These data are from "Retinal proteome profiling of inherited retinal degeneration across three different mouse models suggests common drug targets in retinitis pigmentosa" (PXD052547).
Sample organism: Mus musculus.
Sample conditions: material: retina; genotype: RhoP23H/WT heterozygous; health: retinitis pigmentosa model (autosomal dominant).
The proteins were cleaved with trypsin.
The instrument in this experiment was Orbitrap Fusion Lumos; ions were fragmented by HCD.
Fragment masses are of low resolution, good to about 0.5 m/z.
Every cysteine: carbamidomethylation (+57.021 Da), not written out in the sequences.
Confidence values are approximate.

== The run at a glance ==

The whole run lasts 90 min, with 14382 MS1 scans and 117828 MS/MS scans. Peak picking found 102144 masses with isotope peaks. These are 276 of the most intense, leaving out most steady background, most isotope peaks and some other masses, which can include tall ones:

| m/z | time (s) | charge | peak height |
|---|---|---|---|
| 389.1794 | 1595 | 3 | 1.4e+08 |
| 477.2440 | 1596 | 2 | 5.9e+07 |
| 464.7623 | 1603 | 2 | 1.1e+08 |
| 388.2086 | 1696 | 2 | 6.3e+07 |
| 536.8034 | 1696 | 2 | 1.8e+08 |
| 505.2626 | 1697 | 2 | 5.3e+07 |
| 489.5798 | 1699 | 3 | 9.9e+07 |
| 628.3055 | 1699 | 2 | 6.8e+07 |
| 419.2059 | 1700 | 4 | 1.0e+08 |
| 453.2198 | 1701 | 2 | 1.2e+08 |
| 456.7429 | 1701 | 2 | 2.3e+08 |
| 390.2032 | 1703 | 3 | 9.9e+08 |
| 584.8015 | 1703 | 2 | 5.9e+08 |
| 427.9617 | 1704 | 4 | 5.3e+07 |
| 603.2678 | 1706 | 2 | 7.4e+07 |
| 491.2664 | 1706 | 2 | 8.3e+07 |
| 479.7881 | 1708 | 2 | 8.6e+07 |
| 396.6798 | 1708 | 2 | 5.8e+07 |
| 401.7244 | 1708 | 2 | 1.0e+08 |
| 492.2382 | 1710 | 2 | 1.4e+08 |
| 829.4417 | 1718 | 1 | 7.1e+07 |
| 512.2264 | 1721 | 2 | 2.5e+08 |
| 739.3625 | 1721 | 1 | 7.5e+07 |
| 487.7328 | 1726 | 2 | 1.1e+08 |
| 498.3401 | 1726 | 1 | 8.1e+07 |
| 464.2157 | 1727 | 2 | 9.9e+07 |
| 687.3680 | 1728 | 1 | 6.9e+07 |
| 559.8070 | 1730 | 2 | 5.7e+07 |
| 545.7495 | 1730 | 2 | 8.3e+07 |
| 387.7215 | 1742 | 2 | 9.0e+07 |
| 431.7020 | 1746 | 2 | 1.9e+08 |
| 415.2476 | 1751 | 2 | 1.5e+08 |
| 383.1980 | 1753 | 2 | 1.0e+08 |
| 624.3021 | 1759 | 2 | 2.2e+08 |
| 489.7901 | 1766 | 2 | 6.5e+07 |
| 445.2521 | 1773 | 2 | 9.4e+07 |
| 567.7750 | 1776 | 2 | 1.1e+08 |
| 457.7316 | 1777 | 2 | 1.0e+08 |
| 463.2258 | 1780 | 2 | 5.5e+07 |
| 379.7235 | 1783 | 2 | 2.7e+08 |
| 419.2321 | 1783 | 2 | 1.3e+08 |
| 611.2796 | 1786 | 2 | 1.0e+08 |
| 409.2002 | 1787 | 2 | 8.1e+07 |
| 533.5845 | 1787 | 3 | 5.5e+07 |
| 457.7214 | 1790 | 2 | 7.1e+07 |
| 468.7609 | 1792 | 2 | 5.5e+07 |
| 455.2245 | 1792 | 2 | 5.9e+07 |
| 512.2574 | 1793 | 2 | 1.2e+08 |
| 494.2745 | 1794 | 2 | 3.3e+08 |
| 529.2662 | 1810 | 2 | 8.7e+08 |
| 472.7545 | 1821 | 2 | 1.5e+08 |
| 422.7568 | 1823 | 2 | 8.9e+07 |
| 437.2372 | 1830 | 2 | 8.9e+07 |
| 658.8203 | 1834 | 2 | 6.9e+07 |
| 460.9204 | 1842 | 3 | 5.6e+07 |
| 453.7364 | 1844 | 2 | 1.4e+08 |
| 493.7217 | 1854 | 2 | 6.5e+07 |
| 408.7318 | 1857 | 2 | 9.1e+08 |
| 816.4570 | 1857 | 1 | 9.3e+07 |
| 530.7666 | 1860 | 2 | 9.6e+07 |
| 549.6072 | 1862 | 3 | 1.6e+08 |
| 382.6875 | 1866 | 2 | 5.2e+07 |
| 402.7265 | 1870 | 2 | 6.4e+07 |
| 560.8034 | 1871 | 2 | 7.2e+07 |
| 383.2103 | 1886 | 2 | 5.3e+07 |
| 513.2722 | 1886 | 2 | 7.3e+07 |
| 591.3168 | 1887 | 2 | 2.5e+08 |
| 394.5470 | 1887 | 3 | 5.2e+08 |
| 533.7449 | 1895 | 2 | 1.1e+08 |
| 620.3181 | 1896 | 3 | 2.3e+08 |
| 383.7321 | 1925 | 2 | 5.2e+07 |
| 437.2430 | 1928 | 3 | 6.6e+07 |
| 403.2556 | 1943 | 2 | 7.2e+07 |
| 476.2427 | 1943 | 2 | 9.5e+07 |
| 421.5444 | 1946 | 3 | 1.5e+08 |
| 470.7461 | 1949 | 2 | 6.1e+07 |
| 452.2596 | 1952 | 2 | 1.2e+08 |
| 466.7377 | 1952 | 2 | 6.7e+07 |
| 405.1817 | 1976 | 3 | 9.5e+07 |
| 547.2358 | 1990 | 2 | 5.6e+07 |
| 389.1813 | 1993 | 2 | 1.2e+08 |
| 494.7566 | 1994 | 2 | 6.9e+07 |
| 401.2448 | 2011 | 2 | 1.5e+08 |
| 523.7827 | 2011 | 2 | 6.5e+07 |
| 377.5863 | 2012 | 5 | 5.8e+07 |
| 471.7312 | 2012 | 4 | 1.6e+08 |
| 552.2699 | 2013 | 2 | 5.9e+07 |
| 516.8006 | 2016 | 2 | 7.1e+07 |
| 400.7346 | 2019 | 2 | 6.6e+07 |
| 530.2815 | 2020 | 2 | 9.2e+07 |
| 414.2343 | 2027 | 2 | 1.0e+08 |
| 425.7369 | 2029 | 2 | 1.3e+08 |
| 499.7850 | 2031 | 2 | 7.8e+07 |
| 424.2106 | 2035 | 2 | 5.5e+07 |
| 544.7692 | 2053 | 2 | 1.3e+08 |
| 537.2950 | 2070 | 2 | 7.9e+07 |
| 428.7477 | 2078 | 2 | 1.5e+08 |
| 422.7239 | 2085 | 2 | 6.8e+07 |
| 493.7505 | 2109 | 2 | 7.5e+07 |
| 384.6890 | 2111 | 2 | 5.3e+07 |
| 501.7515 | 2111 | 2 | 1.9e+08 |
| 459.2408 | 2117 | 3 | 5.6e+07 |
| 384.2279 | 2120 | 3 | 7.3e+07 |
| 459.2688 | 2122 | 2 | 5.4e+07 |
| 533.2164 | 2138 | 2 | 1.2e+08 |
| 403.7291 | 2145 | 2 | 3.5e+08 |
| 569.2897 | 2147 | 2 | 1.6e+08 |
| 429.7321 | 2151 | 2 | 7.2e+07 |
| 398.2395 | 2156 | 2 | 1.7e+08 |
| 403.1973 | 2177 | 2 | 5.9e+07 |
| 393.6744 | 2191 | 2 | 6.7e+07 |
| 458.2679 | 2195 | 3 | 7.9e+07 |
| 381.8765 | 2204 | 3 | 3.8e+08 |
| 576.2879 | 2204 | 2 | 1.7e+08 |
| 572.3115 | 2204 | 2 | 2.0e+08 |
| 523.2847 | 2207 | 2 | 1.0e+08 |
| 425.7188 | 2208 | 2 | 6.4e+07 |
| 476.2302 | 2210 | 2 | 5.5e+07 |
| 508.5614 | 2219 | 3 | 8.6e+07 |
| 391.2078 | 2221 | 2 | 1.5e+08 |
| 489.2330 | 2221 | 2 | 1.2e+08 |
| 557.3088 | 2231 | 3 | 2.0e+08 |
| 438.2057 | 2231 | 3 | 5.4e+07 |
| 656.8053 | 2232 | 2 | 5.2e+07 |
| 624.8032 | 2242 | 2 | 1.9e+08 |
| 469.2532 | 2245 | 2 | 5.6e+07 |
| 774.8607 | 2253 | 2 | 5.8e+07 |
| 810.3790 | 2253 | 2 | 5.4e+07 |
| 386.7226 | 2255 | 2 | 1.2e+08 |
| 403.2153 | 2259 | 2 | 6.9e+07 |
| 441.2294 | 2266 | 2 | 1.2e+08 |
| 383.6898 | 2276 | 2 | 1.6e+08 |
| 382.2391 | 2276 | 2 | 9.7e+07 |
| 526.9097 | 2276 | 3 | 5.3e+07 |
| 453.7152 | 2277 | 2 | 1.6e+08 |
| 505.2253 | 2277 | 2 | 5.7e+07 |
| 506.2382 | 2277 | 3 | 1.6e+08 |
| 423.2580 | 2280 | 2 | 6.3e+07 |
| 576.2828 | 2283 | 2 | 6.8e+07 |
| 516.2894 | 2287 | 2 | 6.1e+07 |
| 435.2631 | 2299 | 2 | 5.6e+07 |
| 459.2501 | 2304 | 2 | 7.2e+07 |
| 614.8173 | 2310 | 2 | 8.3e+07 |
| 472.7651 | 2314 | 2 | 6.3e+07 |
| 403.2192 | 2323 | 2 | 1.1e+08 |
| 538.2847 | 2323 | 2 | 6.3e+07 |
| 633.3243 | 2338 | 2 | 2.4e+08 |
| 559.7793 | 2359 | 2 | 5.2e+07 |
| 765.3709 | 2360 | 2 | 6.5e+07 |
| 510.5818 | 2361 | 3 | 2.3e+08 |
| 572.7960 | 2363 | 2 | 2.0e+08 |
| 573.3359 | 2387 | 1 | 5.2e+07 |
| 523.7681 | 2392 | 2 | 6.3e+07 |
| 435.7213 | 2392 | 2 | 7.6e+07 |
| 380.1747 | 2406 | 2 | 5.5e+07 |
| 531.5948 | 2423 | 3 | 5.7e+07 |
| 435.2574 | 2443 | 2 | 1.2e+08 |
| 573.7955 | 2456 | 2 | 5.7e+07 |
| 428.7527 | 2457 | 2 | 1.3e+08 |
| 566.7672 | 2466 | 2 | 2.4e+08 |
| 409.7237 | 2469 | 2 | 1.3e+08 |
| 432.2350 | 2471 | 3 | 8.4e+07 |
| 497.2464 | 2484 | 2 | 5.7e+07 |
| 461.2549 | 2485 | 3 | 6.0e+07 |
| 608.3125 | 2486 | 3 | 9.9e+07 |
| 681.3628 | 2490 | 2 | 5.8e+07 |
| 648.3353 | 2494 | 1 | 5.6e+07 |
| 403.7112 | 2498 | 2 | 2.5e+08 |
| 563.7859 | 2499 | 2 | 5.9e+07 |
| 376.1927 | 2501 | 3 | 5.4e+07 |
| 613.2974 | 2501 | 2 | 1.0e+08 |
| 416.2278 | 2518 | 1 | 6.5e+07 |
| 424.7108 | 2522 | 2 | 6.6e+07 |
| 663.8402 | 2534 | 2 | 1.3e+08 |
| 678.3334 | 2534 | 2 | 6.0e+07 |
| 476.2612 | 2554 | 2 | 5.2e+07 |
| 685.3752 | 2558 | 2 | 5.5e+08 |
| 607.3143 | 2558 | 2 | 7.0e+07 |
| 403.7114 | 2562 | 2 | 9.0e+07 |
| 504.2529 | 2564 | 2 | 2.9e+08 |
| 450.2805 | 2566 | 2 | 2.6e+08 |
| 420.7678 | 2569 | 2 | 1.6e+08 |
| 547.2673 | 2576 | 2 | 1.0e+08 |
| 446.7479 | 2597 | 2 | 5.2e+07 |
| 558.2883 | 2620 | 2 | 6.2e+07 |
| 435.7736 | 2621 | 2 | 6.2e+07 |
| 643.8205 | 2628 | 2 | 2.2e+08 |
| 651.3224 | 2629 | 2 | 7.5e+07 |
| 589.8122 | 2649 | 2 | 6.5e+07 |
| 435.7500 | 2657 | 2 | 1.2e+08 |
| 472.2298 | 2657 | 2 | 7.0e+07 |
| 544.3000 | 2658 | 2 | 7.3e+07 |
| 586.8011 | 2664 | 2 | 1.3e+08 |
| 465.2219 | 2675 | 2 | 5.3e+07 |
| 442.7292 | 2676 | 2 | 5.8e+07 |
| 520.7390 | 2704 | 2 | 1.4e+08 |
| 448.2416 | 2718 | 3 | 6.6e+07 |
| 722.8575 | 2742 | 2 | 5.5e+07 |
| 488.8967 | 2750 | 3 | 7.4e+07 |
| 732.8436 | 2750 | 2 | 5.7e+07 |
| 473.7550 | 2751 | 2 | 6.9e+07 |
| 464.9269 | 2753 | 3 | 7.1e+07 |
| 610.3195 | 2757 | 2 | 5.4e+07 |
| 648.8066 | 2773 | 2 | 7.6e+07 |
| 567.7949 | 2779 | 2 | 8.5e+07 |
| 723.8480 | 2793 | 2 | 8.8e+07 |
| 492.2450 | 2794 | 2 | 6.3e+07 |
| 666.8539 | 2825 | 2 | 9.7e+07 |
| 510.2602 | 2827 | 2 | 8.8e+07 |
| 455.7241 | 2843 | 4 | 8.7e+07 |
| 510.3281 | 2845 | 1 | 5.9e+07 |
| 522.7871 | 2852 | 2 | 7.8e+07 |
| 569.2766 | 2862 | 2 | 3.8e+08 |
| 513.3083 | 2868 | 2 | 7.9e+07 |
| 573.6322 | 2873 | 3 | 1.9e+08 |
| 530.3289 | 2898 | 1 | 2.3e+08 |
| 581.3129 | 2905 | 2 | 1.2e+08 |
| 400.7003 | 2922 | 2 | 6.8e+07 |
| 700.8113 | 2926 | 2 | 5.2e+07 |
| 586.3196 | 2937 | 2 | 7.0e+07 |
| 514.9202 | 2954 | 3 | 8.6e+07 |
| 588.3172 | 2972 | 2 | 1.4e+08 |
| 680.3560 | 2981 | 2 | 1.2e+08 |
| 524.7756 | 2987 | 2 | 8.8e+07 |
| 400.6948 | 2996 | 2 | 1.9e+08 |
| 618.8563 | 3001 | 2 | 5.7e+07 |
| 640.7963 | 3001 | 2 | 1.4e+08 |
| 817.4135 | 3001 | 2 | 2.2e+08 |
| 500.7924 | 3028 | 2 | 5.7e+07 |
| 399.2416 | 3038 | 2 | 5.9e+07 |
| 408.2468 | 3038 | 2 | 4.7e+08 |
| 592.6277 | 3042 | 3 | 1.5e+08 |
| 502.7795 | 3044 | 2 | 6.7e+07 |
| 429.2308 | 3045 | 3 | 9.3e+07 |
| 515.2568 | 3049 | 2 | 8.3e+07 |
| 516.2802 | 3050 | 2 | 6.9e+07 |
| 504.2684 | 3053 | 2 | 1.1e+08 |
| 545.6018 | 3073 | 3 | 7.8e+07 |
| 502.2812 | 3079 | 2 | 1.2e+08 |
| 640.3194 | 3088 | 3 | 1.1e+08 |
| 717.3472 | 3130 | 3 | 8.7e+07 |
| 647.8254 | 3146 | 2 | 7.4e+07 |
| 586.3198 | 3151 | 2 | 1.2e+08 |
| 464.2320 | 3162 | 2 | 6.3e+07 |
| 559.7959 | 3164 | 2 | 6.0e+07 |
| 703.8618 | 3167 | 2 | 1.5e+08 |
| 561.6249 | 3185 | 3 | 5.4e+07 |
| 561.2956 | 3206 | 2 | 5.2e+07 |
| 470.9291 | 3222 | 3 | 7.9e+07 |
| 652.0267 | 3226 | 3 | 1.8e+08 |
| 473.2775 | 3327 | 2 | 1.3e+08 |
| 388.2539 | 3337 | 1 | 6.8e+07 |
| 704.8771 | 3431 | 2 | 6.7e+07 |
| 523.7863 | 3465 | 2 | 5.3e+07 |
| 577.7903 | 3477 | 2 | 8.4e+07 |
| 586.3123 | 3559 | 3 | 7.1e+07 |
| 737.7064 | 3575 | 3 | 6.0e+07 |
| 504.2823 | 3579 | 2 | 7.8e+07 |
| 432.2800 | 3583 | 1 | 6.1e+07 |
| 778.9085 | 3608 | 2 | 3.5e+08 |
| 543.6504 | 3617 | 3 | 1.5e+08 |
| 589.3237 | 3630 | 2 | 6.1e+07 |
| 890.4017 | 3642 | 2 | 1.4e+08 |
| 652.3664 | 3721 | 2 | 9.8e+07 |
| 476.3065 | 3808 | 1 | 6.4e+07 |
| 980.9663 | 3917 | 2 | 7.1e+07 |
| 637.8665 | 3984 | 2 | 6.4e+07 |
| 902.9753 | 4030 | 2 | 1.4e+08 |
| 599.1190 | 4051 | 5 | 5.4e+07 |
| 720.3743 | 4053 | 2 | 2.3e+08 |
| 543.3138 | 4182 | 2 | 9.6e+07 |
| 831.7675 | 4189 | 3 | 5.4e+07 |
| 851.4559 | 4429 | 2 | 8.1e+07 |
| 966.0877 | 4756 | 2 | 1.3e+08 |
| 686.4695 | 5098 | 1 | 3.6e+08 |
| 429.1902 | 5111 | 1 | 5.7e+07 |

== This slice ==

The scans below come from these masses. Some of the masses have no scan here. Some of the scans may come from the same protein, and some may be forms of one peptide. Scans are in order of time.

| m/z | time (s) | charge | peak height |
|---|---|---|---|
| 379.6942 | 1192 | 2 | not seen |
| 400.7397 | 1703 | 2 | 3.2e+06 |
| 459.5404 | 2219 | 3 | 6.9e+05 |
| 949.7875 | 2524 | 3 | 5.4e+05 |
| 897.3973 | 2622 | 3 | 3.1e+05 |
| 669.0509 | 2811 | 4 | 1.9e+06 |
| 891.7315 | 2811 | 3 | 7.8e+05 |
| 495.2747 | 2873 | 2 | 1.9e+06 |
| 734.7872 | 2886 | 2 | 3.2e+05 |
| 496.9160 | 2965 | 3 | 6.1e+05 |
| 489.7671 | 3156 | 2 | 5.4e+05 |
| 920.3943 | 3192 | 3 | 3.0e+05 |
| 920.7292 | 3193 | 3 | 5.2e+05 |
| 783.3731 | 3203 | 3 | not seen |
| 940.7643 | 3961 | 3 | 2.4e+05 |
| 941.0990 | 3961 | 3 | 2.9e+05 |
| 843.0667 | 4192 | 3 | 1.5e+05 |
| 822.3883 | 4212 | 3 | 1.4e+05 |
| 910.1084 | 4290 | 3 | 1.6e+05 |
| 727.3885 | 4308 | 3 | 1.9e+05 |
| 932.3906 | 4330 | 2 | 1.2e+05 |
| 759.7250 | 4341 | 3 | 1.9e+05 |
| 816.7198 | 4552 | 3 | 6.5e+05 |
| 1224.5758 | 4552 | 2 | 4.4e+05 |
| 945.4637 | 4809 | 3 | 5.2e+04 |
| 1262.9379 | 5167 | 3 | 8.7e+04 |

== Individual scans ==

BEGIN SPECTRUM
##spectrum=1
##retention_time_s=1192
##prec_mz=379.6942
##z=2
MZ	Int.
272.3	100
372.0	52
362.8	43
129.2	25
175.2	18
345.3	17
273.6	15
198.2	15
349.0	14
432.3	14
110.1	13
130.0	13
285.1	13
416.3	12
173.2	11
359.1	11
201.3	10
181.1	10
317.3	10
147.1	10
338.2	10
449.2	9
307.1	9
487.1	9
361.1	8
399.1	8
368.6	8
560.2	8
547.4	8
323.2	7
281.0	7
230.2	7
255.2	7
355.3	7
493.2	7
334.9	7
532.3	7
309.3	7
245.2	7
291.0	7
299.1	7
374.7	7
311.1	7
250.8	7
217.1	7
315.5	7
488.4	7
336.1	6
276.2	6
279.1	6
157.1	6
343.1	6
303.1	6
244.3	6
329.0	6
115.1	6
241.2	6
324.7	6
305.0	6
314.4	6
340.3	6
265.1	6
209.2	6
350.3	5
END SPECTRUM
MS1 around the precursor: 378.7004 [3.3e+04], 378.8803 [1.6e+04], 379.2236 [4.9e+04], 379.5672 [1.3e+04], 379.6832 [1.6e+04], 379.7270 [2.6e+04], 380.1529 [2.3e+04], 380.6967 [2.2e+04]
Matches:
1. SSPAGSPR: 0.95
From: Serine/threonine-protein kinase PAK 6 (Pak6, Q3ULB5)
Annotated peaks: a2 = 147.1; y1 or b2 = 175.2; y2 or b3 = 272.3; y3 = 359.1; y4 = 416.3; b6 or y5 = 487.1

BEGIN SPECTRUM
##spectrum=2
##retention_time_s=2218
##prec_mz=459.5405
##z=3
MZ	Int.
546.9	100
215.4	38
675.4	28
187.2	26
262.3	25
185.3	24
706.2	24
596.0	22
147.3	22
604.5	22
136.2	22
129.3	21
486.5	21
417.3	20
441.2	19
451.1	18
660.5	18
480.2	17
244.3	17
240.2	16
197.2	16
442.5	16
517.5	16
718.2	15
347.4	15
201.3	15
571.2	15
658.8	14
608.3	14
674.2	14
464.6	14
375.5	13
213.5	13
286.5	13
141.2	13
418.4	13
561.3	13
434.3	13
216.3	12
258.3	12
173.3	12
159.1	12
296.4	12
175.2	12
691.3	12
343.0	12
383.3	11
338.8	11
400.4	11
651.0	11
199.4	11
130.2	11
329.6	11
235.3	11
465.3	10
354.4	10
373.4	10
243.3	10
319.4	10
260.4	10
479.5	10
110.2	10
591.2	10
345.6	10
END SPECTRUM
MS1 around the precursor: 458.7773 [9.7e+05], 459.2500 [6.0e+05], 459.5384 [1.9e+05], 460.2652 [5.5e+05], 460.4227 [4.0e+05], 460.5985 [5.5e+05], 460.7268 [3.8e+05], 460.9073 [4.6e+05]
Matches:
1. ADVYEDIHGDSR: 0.99
From: SURP and G-patch domain-containing protein 2 (Sugp2, Q8CH09)
Annotated peaks: Imm-H = 110.2; Imm-Y = 136.2; a2 = 159.1; y1 = 175.2; y2 = 262.3; b6++ = 347.4; y7++ = 400.4; y4 = 434.3; y5 = 571.2; y10++ = 596.0

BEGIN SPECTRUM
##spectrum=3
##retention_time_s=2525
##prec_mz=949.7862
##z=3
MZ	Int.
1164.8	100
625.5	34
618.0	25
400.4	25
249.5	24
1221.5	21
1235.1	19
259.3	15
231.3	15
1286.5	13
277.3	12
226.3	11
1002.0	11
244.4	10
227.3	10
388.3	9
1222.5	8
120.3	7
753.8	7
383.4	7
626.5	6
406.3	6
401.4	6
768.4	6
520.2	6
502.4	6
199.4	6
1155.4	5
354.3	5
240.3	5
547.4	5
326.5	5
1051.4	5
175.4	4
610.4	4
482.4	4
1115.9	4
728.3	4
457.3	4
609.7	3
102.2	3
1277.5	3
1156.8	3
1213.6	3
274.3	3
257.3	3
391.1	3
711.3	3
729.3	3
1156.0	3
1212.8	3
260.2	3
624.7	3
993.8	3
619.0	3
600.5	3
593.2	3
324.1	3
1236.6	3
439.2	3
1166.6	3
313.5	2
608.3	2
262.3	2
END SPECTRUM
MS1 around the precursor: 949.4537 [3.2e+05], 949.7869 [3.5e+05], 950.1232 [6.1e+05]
Matches:
1. EFENPEVPREEQQ[Deamidated]PQQQQPQPQR: 0.45
2. EFENPEVPREEQ[Deamidated]QPQQQQPQPQR: 0.30
3. EFENPEVPREEQQPQQQ[Deamidated]QPQPQR: 0.05
4. EFENPEVPREEQQPQQ[Deamidated]QQPQPQR: 0.05
The doubt is over which residue is modified.
From: Double-strand-break repair protein rad21 homolog (Rad21, Q61550)
Annotated peaks (top candidate): a1 = 102.2; Imm-F = 120.3; y1 = 175.4; b2-H2O = 259.3; b2 = 277.3; y3-NH3 = 383.4; b3-H2O = 388.3; y3 = 400.4; y3 isotope = 401.4; b3 = 406.3; b4-H2O = 502.4; b4 = 520.2; b5-NH3 = 600.5; y10++ = 618.0; y5 = 625.5; y5 isotope = 626.5; y16++ = 1002.0; y19++ = 1164.8; y20++ = 1221.5; y21++ = 1286.5

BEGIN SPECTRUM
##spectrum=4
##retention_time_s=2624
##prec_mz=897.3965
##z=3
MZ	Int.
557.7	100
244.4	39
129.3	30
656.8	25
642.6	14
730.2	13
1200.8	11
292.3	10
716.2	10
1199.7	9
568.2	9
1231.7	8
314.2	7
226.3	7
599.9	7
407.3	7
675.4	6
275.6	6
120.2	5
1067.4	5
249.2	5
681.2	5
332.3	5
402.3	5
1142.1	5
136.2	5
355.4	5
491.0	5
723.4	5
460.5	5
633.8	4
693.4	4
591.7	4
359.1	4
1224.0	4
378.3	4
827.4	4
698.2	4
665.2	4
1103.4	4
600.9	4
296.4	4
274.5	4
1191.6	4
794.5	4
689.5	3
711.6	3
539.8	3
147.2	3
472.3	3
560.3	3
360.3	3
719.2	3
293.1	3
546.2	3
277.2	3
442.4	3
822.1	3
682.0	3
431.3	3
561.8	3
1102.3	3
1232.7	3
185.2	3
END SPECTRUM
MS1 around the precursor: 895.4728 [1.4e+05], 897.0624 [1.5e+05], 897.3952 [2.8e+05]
Matches:
1. YKDSAQKDDM[Oxidation]IFEDCGNVPSEPK selected as M+1: 0.85
2. none of these: 0.15
From: Sodium/potassium-transporting ATPase subunit beta-1 (Atp1b1, P14094)
Annotated peaks: Imm-F = 120.2; y1-H2O = 129.3; y2-H2O = 226.3; y2 = 244.4; b2 = 292.3; y3-H2O = 355.4; b3 = 407.3; y4-H2O = 442.4; y4 = 460.5; y5 = 557.7; b11++ or y6 = 656.8; b6 = 693.4; b12++ = 730.2; b18++ = 1067.4; y20++ = 1142.1; y21++ = 1199.7; y11 = 1231.7; y11 isotope = 1232.7

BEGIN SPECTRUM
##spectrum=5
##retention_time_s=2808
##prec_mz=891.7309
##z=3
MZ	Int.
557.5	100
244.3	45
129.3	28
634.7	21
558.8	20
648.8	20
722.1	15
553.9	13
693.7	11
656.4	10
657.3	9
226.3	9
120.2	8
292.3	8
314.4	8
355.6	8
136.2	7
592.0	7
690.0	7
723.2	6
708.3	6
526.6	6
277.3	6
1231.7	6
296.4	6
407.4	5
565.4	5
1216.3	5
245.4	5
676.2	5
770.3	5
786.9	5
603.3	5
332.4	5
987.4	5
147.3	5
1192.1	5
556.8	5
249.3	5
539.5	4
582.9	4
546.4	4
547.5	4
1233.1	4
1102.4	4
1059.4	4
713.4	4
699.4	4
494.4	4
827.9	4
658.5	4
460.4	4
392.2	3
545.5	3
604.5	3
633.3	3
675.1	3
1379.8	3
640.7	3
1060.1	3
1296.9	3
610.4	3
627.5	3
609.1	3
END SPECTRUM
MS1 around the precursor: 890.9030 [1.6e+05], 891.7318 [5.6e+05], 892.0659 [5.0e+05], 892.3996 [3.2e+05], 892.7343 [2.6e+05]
Matches:
1. YKDSAQKDDMIFEDCGNVPSEPK: 0.99
From: Sodium/potassium-transporting ATPase subunit beta-1 (Atp1b1, P14094)
Annotated peaks: Imm-F = 120.2; y1-H2O = 129.3; y1 = 147.3; y2-H2O = 226.3; y2 = 244.3; b2 = 292.3; b3 = 407.4; y4 = 460.4; b4 = 494.4; y5-H2O = 539.5; y5 = 557.5; b5 = 565.4; b10++ = 592.0; b11++ = 648.8; y6 = 656.4; y12++ = 690.0; b6 = 693.7; b12++ = 722.1; y11 = 1231.7

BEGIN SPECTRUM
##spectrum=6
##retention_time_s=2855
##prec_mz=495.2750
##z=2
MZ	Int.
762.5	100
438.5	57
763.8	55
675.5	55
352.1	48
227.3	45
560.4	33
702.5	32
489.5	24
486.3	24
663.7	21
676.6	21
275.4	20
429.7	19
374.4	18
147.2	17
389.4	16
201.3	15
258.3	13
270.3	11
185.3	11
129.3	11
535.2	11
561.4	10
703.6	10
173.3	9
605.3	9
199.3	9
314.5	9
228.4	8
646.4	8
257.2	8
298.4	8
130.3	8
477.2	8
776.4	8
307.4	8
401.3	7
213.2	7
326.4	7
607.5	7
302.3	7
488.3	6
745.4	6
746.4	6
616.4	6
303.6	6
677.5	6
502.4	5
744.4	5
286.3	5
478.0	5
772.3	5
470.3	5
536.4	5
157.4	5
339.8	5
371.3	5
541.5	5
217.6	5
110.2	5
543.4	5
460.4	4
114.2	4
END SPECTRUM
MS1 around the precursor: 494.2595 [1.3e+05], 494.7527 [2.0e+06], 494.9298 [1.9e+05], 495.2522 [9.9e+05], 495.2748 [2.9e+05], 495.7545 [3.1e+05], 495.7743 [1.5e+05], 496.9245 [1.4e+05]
Matches:
1. QVSDWVKK: 0.99
From: Unconventional myosin-VIIb (Myo7b, Q99MZ6)
Annotated peaks: y1 = 147.2; y2-H2O = 257.2; y2-NH3 = 258.3; y2 = 275.4; y3 = 374.4; precursor-H2O++ = 486.3; y4-NH3 = 543.4; y4 = 560.4; y4 isotope = 561.4; b5 = 616.4; y5 = 675.5; y5 isotope = 676.6; y6 = 762.5

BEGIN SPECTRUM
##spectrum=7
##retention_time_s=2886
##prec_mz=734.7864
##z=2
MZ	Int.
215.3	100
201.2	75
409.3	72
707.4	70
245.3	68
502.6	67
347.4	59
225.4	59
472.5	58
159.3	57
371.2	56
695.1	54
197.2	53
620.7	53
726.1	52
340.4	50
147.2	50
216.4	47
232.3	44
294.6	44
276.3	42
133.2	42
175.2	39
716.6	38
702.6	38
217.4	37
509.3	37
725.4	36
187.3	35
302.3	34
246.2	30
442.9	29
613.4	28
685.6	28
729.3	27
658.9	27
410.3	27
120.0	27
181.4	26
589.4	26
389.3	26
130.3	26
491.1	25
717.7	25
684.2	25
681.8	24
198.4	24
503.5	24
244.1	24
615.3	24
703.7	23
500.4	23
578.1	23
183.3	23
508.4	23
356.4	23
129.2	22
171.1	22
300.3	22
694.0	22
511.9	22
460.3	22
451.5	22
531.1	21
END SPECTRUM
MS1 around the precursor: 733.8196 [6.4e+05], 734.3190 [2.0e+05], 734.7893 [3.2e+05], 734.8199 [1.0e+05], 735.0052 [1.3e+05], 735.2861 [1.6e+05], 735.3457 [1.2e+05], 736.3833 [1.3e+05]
Matches:
1. ESDWDESCLGDR: 0.99
From: Putative nucleotidyltransferase MAB21L1 (Mab21l1, O70299)
Annotated peaks: Imm-W = 159.3; y1 = 175.2; y3 = 347.4; y4 = 460.3; b4-H2O = 500.4; b5-H2O = 615.3; y5 = 620.7; y6 = 707.4; precursor-H2O++ = 726.1

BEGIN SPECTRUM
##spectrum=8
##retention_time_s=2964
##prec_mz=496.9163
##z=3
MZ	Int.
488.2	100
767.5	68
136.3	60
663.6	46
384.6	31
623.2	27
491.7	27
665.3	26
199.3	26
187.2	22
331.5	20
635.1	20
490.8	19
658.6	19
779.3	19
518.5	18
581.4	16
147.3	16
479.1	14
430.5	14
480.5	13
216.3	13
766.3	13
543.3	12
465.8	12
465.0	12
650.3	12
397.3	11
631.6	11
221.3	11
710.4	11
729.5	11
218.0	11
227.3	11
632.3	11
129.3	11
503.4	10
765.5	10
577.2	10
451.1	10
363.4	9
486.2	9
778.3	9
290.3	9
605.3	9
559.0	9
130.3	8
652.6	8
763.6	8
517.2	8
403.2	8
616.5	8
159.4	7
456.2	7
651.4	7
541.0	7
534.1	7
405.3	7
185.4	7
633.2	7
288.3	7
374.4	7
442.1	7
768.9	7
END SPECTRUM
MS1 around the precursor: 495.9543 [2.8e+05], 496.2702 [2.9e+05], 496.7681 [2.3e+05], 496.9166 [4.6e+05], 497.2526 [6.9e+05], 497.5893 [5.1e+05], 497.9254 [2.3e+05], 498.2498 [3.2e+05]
Matches:
1. YGDSEAVGEALHLK: 0.99
From: SURP and G-patch domain-containing protein 2 (Sugp2, Q8CH09)
Annotated peaks: Imm-Y = 136.3; y1 = 147.3; y3++ = 199.3; b2 = 221.3; y7++ = 384.6; y3 = 397.3; y5 = 581.4; b6 = 623.2; y12++ = 635.1; y13++ = 663.6; y6 = 710.4; y7 = 767.5; b8 = 779.3

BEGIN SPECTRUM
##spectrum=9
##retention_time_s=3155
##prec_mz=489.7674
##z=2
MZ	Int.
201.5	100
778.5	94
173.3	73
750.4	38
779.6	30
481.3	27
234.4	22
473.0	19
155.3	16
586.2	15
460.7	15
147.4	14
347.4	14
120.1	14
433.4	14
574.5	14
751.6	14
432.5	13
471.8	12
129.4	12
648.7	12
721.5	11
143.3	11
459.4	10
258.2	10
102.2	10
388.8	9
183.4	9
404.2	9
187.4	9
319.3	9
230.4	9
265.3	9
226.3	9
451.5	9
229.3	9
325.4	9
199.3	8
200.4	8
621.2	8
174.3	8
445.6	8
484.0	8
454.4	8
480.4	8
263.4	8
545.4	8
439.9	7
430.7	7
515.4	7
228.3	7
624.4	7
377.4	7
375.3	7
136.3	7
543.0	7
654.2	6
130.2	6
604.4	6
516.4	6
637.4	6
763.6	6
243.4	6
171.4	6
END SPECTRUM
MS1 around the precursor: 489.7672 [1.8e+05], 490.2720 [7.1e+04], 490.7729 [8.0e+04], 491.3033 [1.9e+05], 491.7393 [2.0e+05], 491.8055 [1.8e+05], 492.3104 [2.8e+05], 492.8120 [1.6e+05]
Matches:
1. AEGFNLLSK: 0.99
From: Putative nucleotidyltransferase MAB21L1 (Mab21l1, O70299) (or a close relative)
Annotated peaks: Imm-F = 120.1; y1-H2O = 129.4; y1 = 147.4; a2 = 173.3; b2 = 201.5; y2 = 234.4; b3 = 258.2; y3 = 347.4; a4 = 377.4; y8++ = 454.4; y4 = 460.7; y5 = 574.5; y6 = 721.5; y7 = 778.5; y7 isotope = 779.6

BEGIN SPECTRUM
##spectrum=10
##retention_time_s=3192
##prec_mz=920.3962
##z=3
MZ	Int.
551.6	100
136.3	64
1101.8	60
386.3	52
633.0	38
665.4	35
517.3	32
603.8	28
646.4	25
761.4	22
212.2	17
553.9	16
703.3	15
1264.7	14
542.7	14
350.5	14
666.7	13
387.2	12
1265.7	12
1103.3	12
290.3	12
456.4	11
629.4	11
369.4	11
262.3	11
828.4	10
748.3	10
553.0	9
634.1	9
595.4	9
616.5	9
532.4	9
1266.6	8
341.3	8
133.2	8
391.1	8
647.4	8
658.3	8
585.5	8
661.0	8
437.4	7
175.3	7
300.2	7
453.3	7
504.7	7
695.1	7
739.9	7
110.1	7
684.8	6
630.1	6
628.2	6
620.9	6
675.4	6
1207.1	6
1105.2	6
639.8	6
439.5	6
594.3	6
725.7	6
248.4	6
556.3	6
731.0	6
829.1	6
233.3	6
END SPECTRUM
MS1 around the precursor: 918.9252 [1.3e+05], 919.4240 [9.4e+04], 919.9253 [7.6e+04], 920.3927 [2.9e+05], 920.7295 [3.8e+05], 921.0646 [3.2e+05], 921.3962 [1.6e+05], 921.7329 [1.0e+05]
Matches:
1. IVHSLDYYNTCEYPNEDEMPNR: 0.99
From: Serrate RNA effector molecule homolog (Srrt, Q99MR6)
Annotated peaks: Imm-H = 110.1; Imm-Y = 136.3; y1 = 175.3; b3 = 350.5; y3 = 386.3; y3 isotope = 387.2; b4 = 437.4; y4 = 517.3; b5-H2O = 532.4; y9++ = 551.6; b10++ = 603.8; y5-NH3 = 629.4; y10++ = 633.0; y5 = 646.4; b6 = 665.4; b12++ = 748.3; y6 = 761.4; y10 = 1264.7; y10 isotope = 1265.7

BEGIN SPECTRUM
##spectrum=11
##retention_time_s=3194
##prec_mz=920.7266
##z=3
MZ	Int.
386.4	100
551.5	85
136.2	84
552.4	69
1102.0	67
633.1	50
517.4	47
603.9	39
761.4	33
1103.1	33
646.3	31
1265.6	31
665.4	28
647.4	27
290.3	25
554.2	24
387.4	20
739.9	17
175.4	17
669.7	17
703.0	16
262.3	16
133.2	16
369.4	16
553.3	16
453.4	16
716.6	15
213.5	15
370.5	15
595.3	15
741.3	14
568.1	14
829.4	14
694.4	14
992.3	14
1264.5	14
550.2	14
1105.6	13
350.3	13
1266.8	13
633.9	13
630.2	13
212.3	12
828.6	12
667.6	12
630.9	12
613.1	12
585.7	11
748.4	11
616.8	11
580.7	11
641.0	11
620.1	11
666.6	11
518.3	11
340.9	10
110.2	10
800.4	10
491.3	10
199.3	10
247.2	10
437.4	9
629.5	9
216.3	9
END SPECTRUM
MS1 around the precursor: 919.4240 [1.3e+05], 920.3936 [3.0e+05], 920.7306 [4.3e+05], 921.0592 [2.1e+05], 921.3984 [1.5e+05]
Relative to scan 10, this peptide measures about 0.99 Da heavier. The peaks in common include that scan's b4, b6, b10++, b12++, y3, y4, y5 and y6.
Matches:
1. IVHSLDYYNTCEYPN[Deamidated]EDEMPNR: 0.85
2. none of these: 0.15
From: Serrate RNA effector molecule homolog (Srrt, Q99MR6)
Annotated peaks: Imm-H = 110.2; Imm-Y = 136.2; b3 = 350.3; y3 = 386.4; y3 isotope = 387.4; b4 = 437.4; y4 = 517.4; y4 isotope = 518.3; b10++ = 603.9; y5 = 646.3; b6 = 665.4; b12++ = 748.4; y6 = 761.4; y13++ or b7 = 828.6; b9 = 1105.6; y10 = 1265.6

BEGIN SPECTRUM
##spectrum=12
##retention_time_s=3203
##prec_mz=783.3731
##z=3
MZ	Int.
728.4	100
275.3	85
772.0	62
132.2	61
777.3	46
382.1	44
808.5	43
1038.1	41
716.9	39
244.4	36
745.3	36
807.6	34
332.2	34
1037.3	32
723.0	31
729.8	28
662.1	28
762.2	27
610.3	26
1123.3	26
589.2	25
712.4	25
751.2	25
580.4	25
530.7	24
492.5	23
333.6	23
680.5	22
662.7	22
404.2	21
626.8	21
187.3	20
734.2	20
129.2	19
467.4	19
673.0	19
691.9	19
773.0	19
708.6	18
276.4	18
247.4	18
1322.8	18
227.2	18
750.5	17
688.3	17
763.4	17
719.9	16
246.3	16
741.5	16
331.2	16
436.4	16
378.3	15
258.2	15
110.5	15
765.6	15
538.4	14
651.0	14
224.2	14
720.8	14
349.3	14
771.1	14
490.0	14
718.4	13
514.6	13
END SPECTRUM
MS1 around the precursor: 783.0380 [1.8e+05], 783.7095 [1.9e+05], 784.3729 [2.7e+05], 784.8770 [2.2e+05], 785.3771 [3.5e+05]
Matches:
1. NCGCLEASPSLEQLREENLK selected as M+1: 0.70
2. none of these: 0.30
From: Arginine--tRNA ligase, cytoplasmic (Rars1, Q9D0I9), if the peptide is right
Annotated peaks: b2 = 275.3; b3 = 332.2; b12-H2O++ = 651.0; y17+++ = 673.0; y18+++ = 691.9; y12++ = 728.4; b6 = 734.2; y19+++ = 745.3; y13++ = 772.0; precursor-H2O+++ = 777.3; y14++ = 807.6; y18++ = 1037.3

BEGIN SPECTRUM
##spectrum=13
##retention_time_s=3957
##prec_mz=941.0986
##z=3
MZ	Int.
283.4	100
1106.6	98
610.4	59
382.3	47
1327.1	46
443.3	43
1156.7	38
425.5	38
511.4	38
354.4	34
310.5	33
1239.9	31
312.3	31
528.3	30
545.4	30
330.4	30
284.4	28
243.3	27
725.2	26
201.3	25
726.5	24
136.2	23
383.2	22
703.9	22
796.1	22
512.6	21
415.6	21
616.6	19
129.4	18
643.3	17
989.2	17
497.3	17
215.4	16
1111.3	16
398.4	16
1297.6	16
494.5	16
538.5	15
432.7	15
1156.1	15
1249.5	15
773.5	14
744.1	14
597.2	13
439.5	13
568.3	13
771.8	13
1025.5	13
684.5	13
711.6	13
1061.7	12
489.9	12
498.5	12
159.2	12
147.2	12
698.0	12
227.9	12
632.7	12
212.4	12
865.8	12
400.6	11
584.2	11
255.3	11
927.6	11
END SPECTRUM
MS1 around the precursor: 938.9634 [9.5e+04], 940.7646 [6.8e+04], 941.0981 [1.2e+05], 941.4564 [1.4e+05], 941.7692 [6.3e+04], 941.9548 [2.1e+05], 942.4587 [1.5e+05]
Matches:
1. LDPGQVYASGPN[Deamidated]AWDTAVHDASEEYK: 0.50
2. LDPGQVYASGPNAWDTAVHDASEEYK selected as M+1: 0.30
3. none of these: 0.20
A deamidated peptide is hard to tell from a heavier isotope of the unmodified one.
From: Transmembrane protein 222 (Tmem222, Q8BVA2)
Annotated peaks (top candidate): Imm-Y = 136.2; y1 = 147.2; Imm-W = 159.2; a2 = 201.3; y8++ = 489.9; b5 = 511.4; y4 = 568.3; b6 = 610.4; y6 = 726.5; b7 = 773.5; y20++ = 1106.6; y21++ = 1156.1; y11 = 1249.5

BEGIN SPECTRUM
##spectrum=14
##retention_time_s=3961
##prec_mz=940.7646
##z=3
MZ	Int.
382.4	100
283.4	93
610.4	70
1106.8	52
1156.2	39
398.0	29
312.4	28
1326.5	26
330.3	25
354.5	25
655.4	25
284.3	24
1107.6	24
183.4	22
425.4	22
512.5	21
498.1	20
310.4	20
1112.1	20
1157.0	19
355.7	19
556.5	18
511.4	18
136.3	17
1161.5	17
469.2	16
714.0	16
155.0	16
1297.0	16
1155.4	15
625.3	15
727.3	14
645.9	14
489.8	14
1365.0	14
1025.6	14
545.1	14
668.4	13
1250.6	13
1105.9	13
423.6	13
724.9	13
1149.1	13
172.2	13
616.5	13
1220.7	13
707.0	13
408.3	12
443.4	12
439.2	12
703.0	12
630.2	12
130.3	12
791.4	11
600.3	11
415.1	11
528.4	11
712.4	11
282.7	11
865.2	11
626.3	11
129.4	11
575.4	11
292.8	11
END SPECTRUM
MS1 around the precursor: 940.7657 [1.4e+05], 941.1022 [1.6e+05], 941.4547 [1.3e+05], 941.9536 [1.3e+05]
Matches:
1. LDPGQVYASGPNAWDTAVHDASEEYK: 0.90
From: Transmembrane protein 222 (Tmem222, Q8BVA2)
Annotated peaks: Imm-Y = 136.3; y2 = 310.4; y3 = 439.2; y8++ = 489.8; b5 = 511.4; b6 = 610.4; y5 = 655.4; y24++ = 1297.0

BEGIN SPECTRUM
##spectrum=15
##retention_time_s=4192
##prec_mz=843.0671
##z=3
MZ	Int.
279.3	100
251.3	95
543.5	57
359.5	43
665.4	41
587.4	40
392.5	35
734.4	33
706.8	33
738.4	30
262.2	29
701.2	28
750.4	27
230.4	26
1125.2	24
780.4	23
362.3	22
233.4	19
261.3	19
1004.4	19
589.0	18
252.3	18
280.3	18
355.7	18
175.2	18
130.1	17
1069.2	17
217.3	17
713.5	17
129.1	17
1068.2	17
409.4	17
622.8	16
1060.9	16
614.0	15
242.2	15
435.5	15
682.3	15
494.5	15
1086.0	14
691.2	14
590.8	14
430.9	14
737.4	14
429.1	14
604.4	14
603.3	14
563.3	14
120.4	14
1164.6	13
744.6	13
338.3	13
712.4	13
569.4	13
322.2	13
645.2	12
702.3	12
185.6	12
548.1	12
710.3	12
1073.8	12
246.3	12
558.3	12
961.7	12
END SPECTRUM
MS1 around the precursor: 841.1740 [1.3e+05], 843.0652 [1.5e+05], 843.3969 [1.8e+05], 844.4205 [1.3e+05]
Matches:
1. DYIQSTMETEKDPQCLLDLAR selected as M+1: 0.70
2. DYIQSTMETEKDPQ[Deamidated]CLLDLAR: 0.15
3. none of these: 0.15
A deamidated peptide is hard to tell from a heavier isotope of the unmodified one.
From: EKC/KEOPS complex subunit Tp53rkb (Tp53rkb, Q99PW4)
Annotated peaks (top candidate): y1 = 175.2; y2 = 246.3; a2 = 251.3; b2-H2O = 261.3; b2 = 279.3; y3 = 359.5; b3 = 392.5; y7++ = 430.9; y9++ = 543.5; y5 = 587.4; y19+++ = 750.4; b16-H2O++ = 961.7; y17++ = 1004.4; y18++ = 1068.2

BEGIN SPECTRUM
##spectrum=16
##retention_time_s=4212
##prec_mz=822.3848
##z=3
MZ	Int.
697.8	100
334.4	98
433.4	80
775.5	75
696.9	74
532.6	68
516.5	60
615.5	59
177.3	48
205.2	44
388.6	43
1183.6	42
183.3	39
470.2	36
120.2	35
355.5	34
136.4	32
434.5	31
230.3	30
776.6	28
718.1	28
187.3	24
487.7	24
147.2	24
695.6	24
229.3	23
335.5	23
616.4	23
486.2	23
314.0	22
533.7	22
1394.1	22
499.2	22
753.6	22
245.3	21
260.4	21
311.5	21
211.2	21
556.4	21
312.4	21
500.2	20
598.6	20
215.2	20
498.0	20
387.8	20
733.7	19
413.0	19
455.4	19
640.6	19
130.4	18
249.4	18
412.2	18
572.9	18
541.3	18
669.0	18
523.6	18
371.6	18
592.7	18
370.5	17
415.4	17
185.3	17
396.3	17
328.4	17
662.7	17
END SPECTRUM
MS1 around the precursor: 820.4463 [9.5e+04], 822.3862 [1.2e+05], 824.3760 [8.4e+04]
Matches:
1. GFEVVYM[Oxidation]TEPIDEYCVQQLK selected as M+1: 0.85
2. none of these: 0.15
From: Heat shock protein HSP 90-beta (Hsp90ab1, P11499)
Annotated peaks: Imm-F = 120.2; Imm-Y = 136.4; y1 = 147.2; a2 = 177.3; b2-H2O = 187.3; b2 = 205.2; y2 = 260.4; b3 = 334.4; y3-H2O = 370.5; y3 or y6++ = 388.6; b4-H2O = 415.4; b4 = 433.4; b4 isotope = 434.5; y7++ = 470.2; y4 = 516.5; b5 = 532.6; b5 isotope = 533.7; y5-NH3 = 598.6; y5 = 615.5; y5 isotope = 616.4; b6 = 695.6; y11++ = 696.9; y6 = 775.5; y6 isotope = 776.6

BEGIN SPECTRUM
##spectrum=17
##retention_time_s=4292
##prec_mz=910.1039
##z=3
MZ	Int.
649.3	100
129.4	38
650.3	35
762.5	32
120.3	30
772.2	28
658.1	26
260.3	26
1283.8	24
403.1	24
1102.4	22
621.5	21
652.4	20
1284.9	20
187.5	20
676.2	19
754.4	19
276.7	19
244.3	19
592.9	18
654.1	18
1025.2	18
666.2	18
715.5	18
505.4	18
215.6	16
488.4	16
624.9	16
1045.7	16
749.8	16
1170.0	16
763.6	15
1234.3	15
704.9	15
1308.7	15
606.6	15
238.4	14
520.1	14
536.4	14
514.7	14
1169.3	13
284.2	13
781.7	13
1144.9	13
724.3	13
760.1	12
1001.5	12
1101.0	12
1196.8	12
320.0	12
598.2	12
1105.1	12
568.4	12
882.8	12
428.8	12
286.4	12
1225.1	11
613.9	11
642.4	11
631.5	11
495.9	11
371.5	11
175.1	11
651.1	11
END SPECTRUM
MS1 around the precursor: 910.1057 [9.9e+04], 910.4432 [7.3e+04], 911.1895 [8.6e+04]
Matches:
1. FKPDPSVPSAFSALNEDYIGSGWSR selected as M+1: 0.15
2. FKPDPSVPSAFSALN[Deamidated]EDYIGSGWSR: 0.15
3. none of these: 0.70
A deamidated peptide is hard to tell from a heavier isotope of the unmodified one.
From: Nuclease EXOG, mitochondrial (Exog, Q8C163), if the peptide is right
Annotated peaks (top candidate): Imm-F = 120.3; y1 = 175.1; b3++ = 187.5; b4 = 488.4; y4 = 505.4; b5-NH3 = 568.4; y11++ = 642.4; y6 = 649.3; y6 isotope = 650.3; b7-NH3 = 754.4; y7 = 762.5; y7 isotope = 763.6; y11 = 1283.8; y11 isotope = 1284.9

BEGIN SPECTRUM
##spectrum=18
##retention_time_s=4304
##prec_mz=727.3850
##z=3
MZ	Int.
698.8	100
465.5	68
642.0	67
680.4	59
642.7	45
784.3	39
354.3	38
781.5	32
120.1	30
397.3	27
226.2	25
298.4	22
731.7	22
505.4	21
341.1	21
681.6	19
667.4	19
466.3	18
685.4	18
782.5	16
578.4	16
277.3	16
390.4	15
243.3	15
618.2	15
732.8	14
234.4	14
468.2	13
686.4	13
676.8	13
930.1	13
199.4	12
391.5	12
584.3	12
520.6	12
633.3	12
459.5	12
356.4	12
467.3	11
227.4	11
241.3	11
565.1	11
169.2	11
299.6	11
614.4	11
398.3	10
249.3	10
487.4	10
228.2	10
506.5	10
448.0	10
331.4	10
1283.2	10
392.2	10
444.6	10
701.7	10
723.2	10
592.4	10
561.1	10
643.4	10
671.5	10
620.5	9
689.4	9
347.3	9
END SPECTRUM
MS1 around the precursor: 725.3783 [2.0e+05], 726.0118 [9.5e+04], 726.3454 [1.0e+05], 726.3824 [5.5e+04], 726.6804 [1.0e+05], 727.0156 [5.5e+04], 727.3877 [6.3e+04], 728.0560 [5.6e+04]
Matches:
1. EEEPEAVLPGAQPTLISAISK selected as M+1: 0.55
2. EEEPEAVLPGAQ[Deamidated]PTLISAISK: 0.25
3. none of these: 0.20
A deamidated peptide is hard to tell from a heavier isotope of the unmodified one.
From: Fatty acid synthase (Fasn, P19096), if the peptide is right
Annotated peaks (top candidate): y3 = 347.3; y9++ = 465.5; y5-H2O = 487.4; y5 = 505.4; y11++ = 565.1; b5 = 614.4; y13++ = 642.0; b6-H2O = 667.4; b6 = 685.4; y14++ = 698.8; y7 = 731.7; b15++ = 781.5; b7 = 784.3

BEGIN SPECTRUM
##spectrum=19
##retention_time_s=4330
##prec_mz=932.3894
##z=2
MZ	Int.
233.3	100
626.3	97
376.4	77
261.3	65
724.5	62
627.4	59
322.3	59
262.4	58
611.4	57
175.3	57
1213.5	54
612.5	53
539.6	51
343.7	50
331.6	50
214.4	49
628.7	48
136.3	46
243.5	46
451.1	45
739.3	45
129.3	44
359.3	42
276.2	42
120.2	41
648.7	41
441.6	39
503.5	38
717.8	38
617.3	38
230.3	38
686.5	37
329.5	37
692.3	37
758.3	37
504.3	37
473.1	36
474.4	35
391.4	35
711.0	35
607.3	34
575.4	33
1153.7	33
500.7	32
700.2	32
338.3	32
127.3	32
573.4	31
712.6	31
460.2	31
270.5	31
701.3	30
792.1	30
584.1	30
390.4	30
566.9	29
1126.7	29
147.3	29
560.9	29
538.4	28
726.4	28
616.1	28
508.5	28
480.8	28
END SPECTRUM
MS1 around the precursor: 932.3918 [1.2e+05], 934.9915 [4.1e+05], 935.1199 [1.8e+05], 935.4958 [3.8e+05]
Matches:
1. IFDCDSLECLCEFR: 0.95
From: p21-activated protein kinase-interacting protein 1 (Pak1ip1, Q9DCE5)
Annotated peaks: Imm-F = 120.2; y1 = 175.3; a2 = 233.3; b2 = 261.3; y2 = 322.3; b3 = 376.4; y3 = 451.1; a4 = 508.5; y9++ = 607.3; y4 = 611.4; y5 = 724.5; y8 = 1126.7; y9 = 1213.5

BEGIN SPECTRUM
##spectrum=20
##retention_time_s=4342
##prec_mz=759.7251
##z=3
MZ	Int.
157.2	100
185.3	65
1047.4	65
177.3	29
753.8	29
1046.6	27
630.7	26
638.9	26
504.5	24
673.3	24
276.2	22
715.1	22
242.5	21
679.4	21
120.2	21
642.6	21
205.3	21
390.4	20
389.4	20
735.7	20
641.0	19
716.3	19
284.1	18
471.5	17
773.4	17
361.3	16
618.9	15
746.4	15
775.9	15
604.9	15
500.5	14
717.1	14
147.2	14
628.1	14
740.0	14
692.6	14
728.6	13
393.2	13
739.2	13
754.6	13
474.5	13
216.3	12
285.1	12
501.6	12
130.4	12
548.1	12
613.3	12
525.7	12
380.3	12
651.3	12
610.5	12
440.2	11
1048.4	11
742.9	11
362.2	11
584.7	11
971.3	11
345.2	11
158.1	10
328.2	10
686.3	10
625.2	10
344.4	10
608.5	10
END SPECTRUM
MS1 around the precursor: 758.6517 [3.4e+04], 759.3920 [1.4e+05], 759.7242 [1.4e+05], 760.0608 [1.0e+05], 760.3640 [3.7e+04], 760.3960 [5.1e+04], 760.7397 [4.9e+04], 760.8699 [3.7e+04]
Matches:
1. AIGFQSQLSEFQVSLHDLEK selected as M+1: 0.90
From: Nuclease EXOG, mitochondrial (Exog, Q8C163)
Annotated peaks: Imm-F = 120.2; y1 = 147.2; a2 = 157.2; b2 = 185.3; b3 = 242.5; y2 = 276.2; y3 or b4 = 389.4; y4 = 504.5; b11++ = 604.9; y10++ = 608.5; y11++ or y17-H2O+++ = 673.3; y18++ = 1046.6

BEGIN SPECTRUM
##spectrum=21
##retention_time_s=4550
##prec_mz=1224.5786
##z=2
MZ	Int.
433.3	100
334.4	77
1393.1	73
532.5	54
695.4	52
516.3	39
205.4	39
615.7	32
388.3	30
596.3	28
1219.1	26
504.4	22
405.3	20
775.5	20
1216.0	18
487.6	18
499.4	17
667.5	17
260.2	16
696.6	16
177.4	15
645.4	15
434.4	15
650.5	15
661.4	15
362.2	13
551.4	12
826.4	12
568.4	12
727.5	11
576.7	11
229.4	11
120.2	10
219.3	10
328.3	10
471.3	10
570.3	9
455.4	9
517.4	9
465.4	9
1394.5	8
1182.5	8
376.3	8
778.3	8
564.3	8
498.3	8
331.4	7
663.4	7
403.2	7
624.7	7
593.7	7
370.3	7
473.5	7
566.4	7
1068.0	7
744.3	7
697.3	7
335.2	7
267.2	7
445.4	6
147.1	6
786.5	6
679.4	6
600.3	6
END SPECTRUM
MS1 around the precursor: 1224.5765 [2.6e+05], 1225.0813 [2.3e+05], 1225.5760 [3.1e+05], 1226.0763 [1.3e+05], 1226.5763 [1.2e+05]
Matches:
1. GFEVVYMTEPIDEYCVQQLK: 0.99
From: Heat shock protein HSP 90-beta (Hsp90ab1, P11499)
Annotated peaks: Imm-F = 120.2; y1 = 147.1; a2 = 177.4; b2 = 205.4; y2 = 260.2; b3 = 334.4; y3-H2O = 370.3; y3 = 388.3; a4 = 405.3; b4 = 433.3; b4 isotope = 434.4; y4-H2O = 498.3; y4-NH3 = 499.4; a5 = 504.4; y4 = 516.3; y4 isotope = 517.4; b5 = 532.5; y5 = 615.7; a6 = 667.5; b6 = 695.4; b6 isotope = 696.6; y11++ = 697.3; y6 = 775.5; b7 = 826.4; y9 = 1182.5; precursor-H2O++ = 1216.0; y11 = 1393.1

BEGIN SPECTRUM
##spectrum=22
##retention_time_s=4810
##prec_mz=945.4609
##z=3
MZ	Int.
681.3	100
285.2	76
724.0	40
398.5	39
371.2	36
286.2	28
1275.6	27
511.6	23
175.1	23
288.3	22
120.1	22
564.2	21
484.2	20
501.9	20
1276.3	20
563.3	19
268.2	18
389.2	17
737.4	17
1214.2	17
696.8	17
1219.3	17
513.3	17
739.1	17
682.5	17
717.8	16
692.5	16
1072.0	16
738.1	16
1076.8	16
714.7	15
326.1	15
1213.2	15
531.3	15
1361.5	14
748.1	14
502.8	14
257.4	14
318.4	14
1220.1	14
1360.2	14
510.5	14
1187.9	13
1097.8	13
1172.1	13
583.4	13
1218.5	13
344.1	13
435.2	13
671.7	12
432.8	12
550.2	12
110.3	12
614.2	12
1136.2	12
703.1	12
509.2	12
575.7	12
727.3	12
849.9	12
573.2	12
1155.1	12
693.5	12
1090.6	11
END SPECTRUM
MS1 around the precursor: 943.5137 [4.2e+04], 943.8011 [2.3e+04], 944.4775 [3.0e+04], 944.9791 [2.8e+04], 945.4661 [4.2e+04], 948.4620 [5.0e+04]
Matches:
1. FHLDLTHPVEDGIFDSGNFEQFLR selected as M+1: 0.80
2. none of these: 0.20
From: Ribosomal protein eL22-like 1 (Rpl22l1, Q9D7S7), if the peptide is right
Annotated peaks: Imm-F = 120.1; y1 = 175.1; b4++ = 257.4; b2 = 285.2; y2 = 288.3; b7++ = 432.8; y3 = 435.2; b4 = 513.3; y4 = 563.3; b12++ = 681.3; y5 = 692.5; b13++ = 738.1; b20++ = 1136.2; y21++ = 1218.5; y22++ = 1275.6

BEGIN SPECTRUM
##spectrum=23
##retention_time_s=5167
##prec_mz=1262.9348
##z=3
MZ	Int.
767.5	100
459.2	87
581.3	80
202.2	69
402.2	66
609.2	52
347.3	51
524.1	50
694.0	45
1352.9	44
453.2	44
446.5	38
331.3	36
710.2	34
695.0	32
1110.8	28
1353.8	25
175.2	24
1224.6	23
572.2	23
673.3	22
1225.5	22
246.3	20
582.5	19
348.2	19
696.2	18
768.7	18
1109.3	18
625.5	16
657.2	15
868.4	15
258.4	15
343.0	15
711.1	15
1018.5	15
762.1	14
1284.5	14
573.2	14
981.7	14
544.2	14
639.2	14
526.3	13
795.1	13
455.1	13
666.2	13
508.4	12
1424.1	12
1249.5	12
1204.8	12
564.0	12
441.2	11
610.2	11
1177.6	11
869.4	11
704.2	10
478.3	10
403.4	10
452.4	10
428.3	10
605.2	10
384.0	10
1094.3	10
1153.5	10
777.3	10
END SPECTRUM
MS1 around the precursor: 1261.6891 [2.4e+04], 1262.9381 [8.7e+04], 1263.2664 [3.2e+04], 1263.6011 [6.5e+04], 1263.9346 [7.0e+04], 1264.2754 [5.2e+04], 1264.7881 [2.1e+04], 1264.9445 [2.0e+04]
Matches: no reliable match

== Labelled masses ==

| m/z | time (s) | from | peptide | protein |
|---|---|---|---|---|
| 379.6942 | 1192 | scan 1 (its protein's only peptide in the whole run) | SSPAGSPR | Pak6 (rests on one peptide) |
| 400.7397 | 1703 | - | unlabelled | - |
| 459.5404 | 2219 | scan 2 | ADVYEDIHGDSR | Sugp2 |
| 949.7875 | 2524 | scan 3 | EFENPEVPREEQQ[Deamidated]PQQQQPQPQR (site uncertain) | Rad21 |
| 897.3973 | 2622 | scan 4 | YKDSAQKDDM[Oxidation]IFEDCGNVPSEPK selected as M+1 | Atp1b1 |
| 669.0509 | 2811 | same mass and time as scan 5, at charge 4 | YKDSAQKDDMIFEDCGNVPSEPK | Atp1b1 |
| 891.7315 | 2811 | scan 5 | YKDSAQKDDMIFEDCGNVPSEPK | Atp1b1 |
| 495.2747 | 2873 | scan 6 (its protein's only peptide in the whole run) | QVSDWVKK | Myo7b (rests on one peptide) |
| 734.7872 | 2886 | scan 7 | ESDWDESCLGDR | Mab21l1 |
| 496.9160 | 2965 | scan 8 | YGDSEAVGEALHLK | Sugp2 |
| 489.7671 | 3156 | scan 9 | AEGFNLLSK | Mab21l1 (or a close relative) |
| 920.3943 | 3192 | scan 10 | IVHSLDYYNTCEYPNEDEMPNR | Srrt |
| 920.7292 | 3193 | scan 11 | IVHSLDYYNTCEYPN[Deamidated]EDEMPNR | Srrt |
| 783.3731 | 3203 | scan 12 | NCGCLEASPSLEQLREENLK selected as M+1 (uncertain) | Rars1, if the peptide is right |
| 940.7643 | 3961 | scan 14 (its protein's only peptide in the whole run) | LDPGQVYASGPNAWDTAVHDASEEYK | Tmem222 (rests on one peptide) |
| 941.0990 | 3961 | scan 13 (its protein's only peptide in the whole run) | LDPGQVYASGPN[Deamidated]AWDTAVHDASEEYK (uncertain) | Tmem222 (rests on one peptide) |
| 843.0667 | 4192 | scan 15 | DYIQSTMETEKDPQCLLDLAR selected as M+1 (uncertain) | Tp53rkb |
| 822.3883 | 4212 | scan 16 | GFEVVYM[Oxidation]TEPIDEYCVQQLK selected as M+1 | Hsp90ab1 |
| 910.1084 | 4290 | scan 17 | FKPDPSVPSAFSALNEDYIGSGWSR selected as M+1 (only a guess) | Exog, if the peptide is right |
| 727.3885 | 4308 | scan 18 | EEEPEAVLPGAQPTLISAISK selected as M+1 (uncertain) | Fasn, if the peptide is right |
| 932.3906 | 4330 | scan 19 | IFDCDSLECLCEFR | Pak1ip1 |
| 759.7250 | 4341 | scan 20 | AIGFQSQLSEFQVSLHDLEK selected as M+1 | Exog |
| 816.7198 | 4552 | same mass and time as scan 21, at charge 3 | GFEVVYMTEPIDEYCVQQLK | Hsp90ab1 |
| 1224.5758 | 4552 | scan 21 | GFEVVYMTEPIDEYCVQQLK | Hsp90ab1 |
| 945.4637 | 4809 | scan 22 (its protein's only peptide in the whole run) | FHLDLTHPVEDGIFDSGNFEQFLR selected as M+1 (uncertain) | Rpl22l1, if the peptide is right (rests on one peptide) |
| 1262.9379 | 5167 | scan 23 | unlabelled | - |

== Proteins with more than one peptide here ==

- Scans 2 and 8: 2 peptides of SURP and G-patch domain-containing protein 2 (Sugp2, Q8CH09). These scans cover residues 22-35 and 48-59 of its 1067 residues.
- Scans 7 and 9: 2 peptides of Putative nucleotidyltransferase MAB21L1 (Mab21l1, O70299). These scans cover residues 205-213 and 288-299 of its 359 residues. 1 of the peptides could also come from a close relative.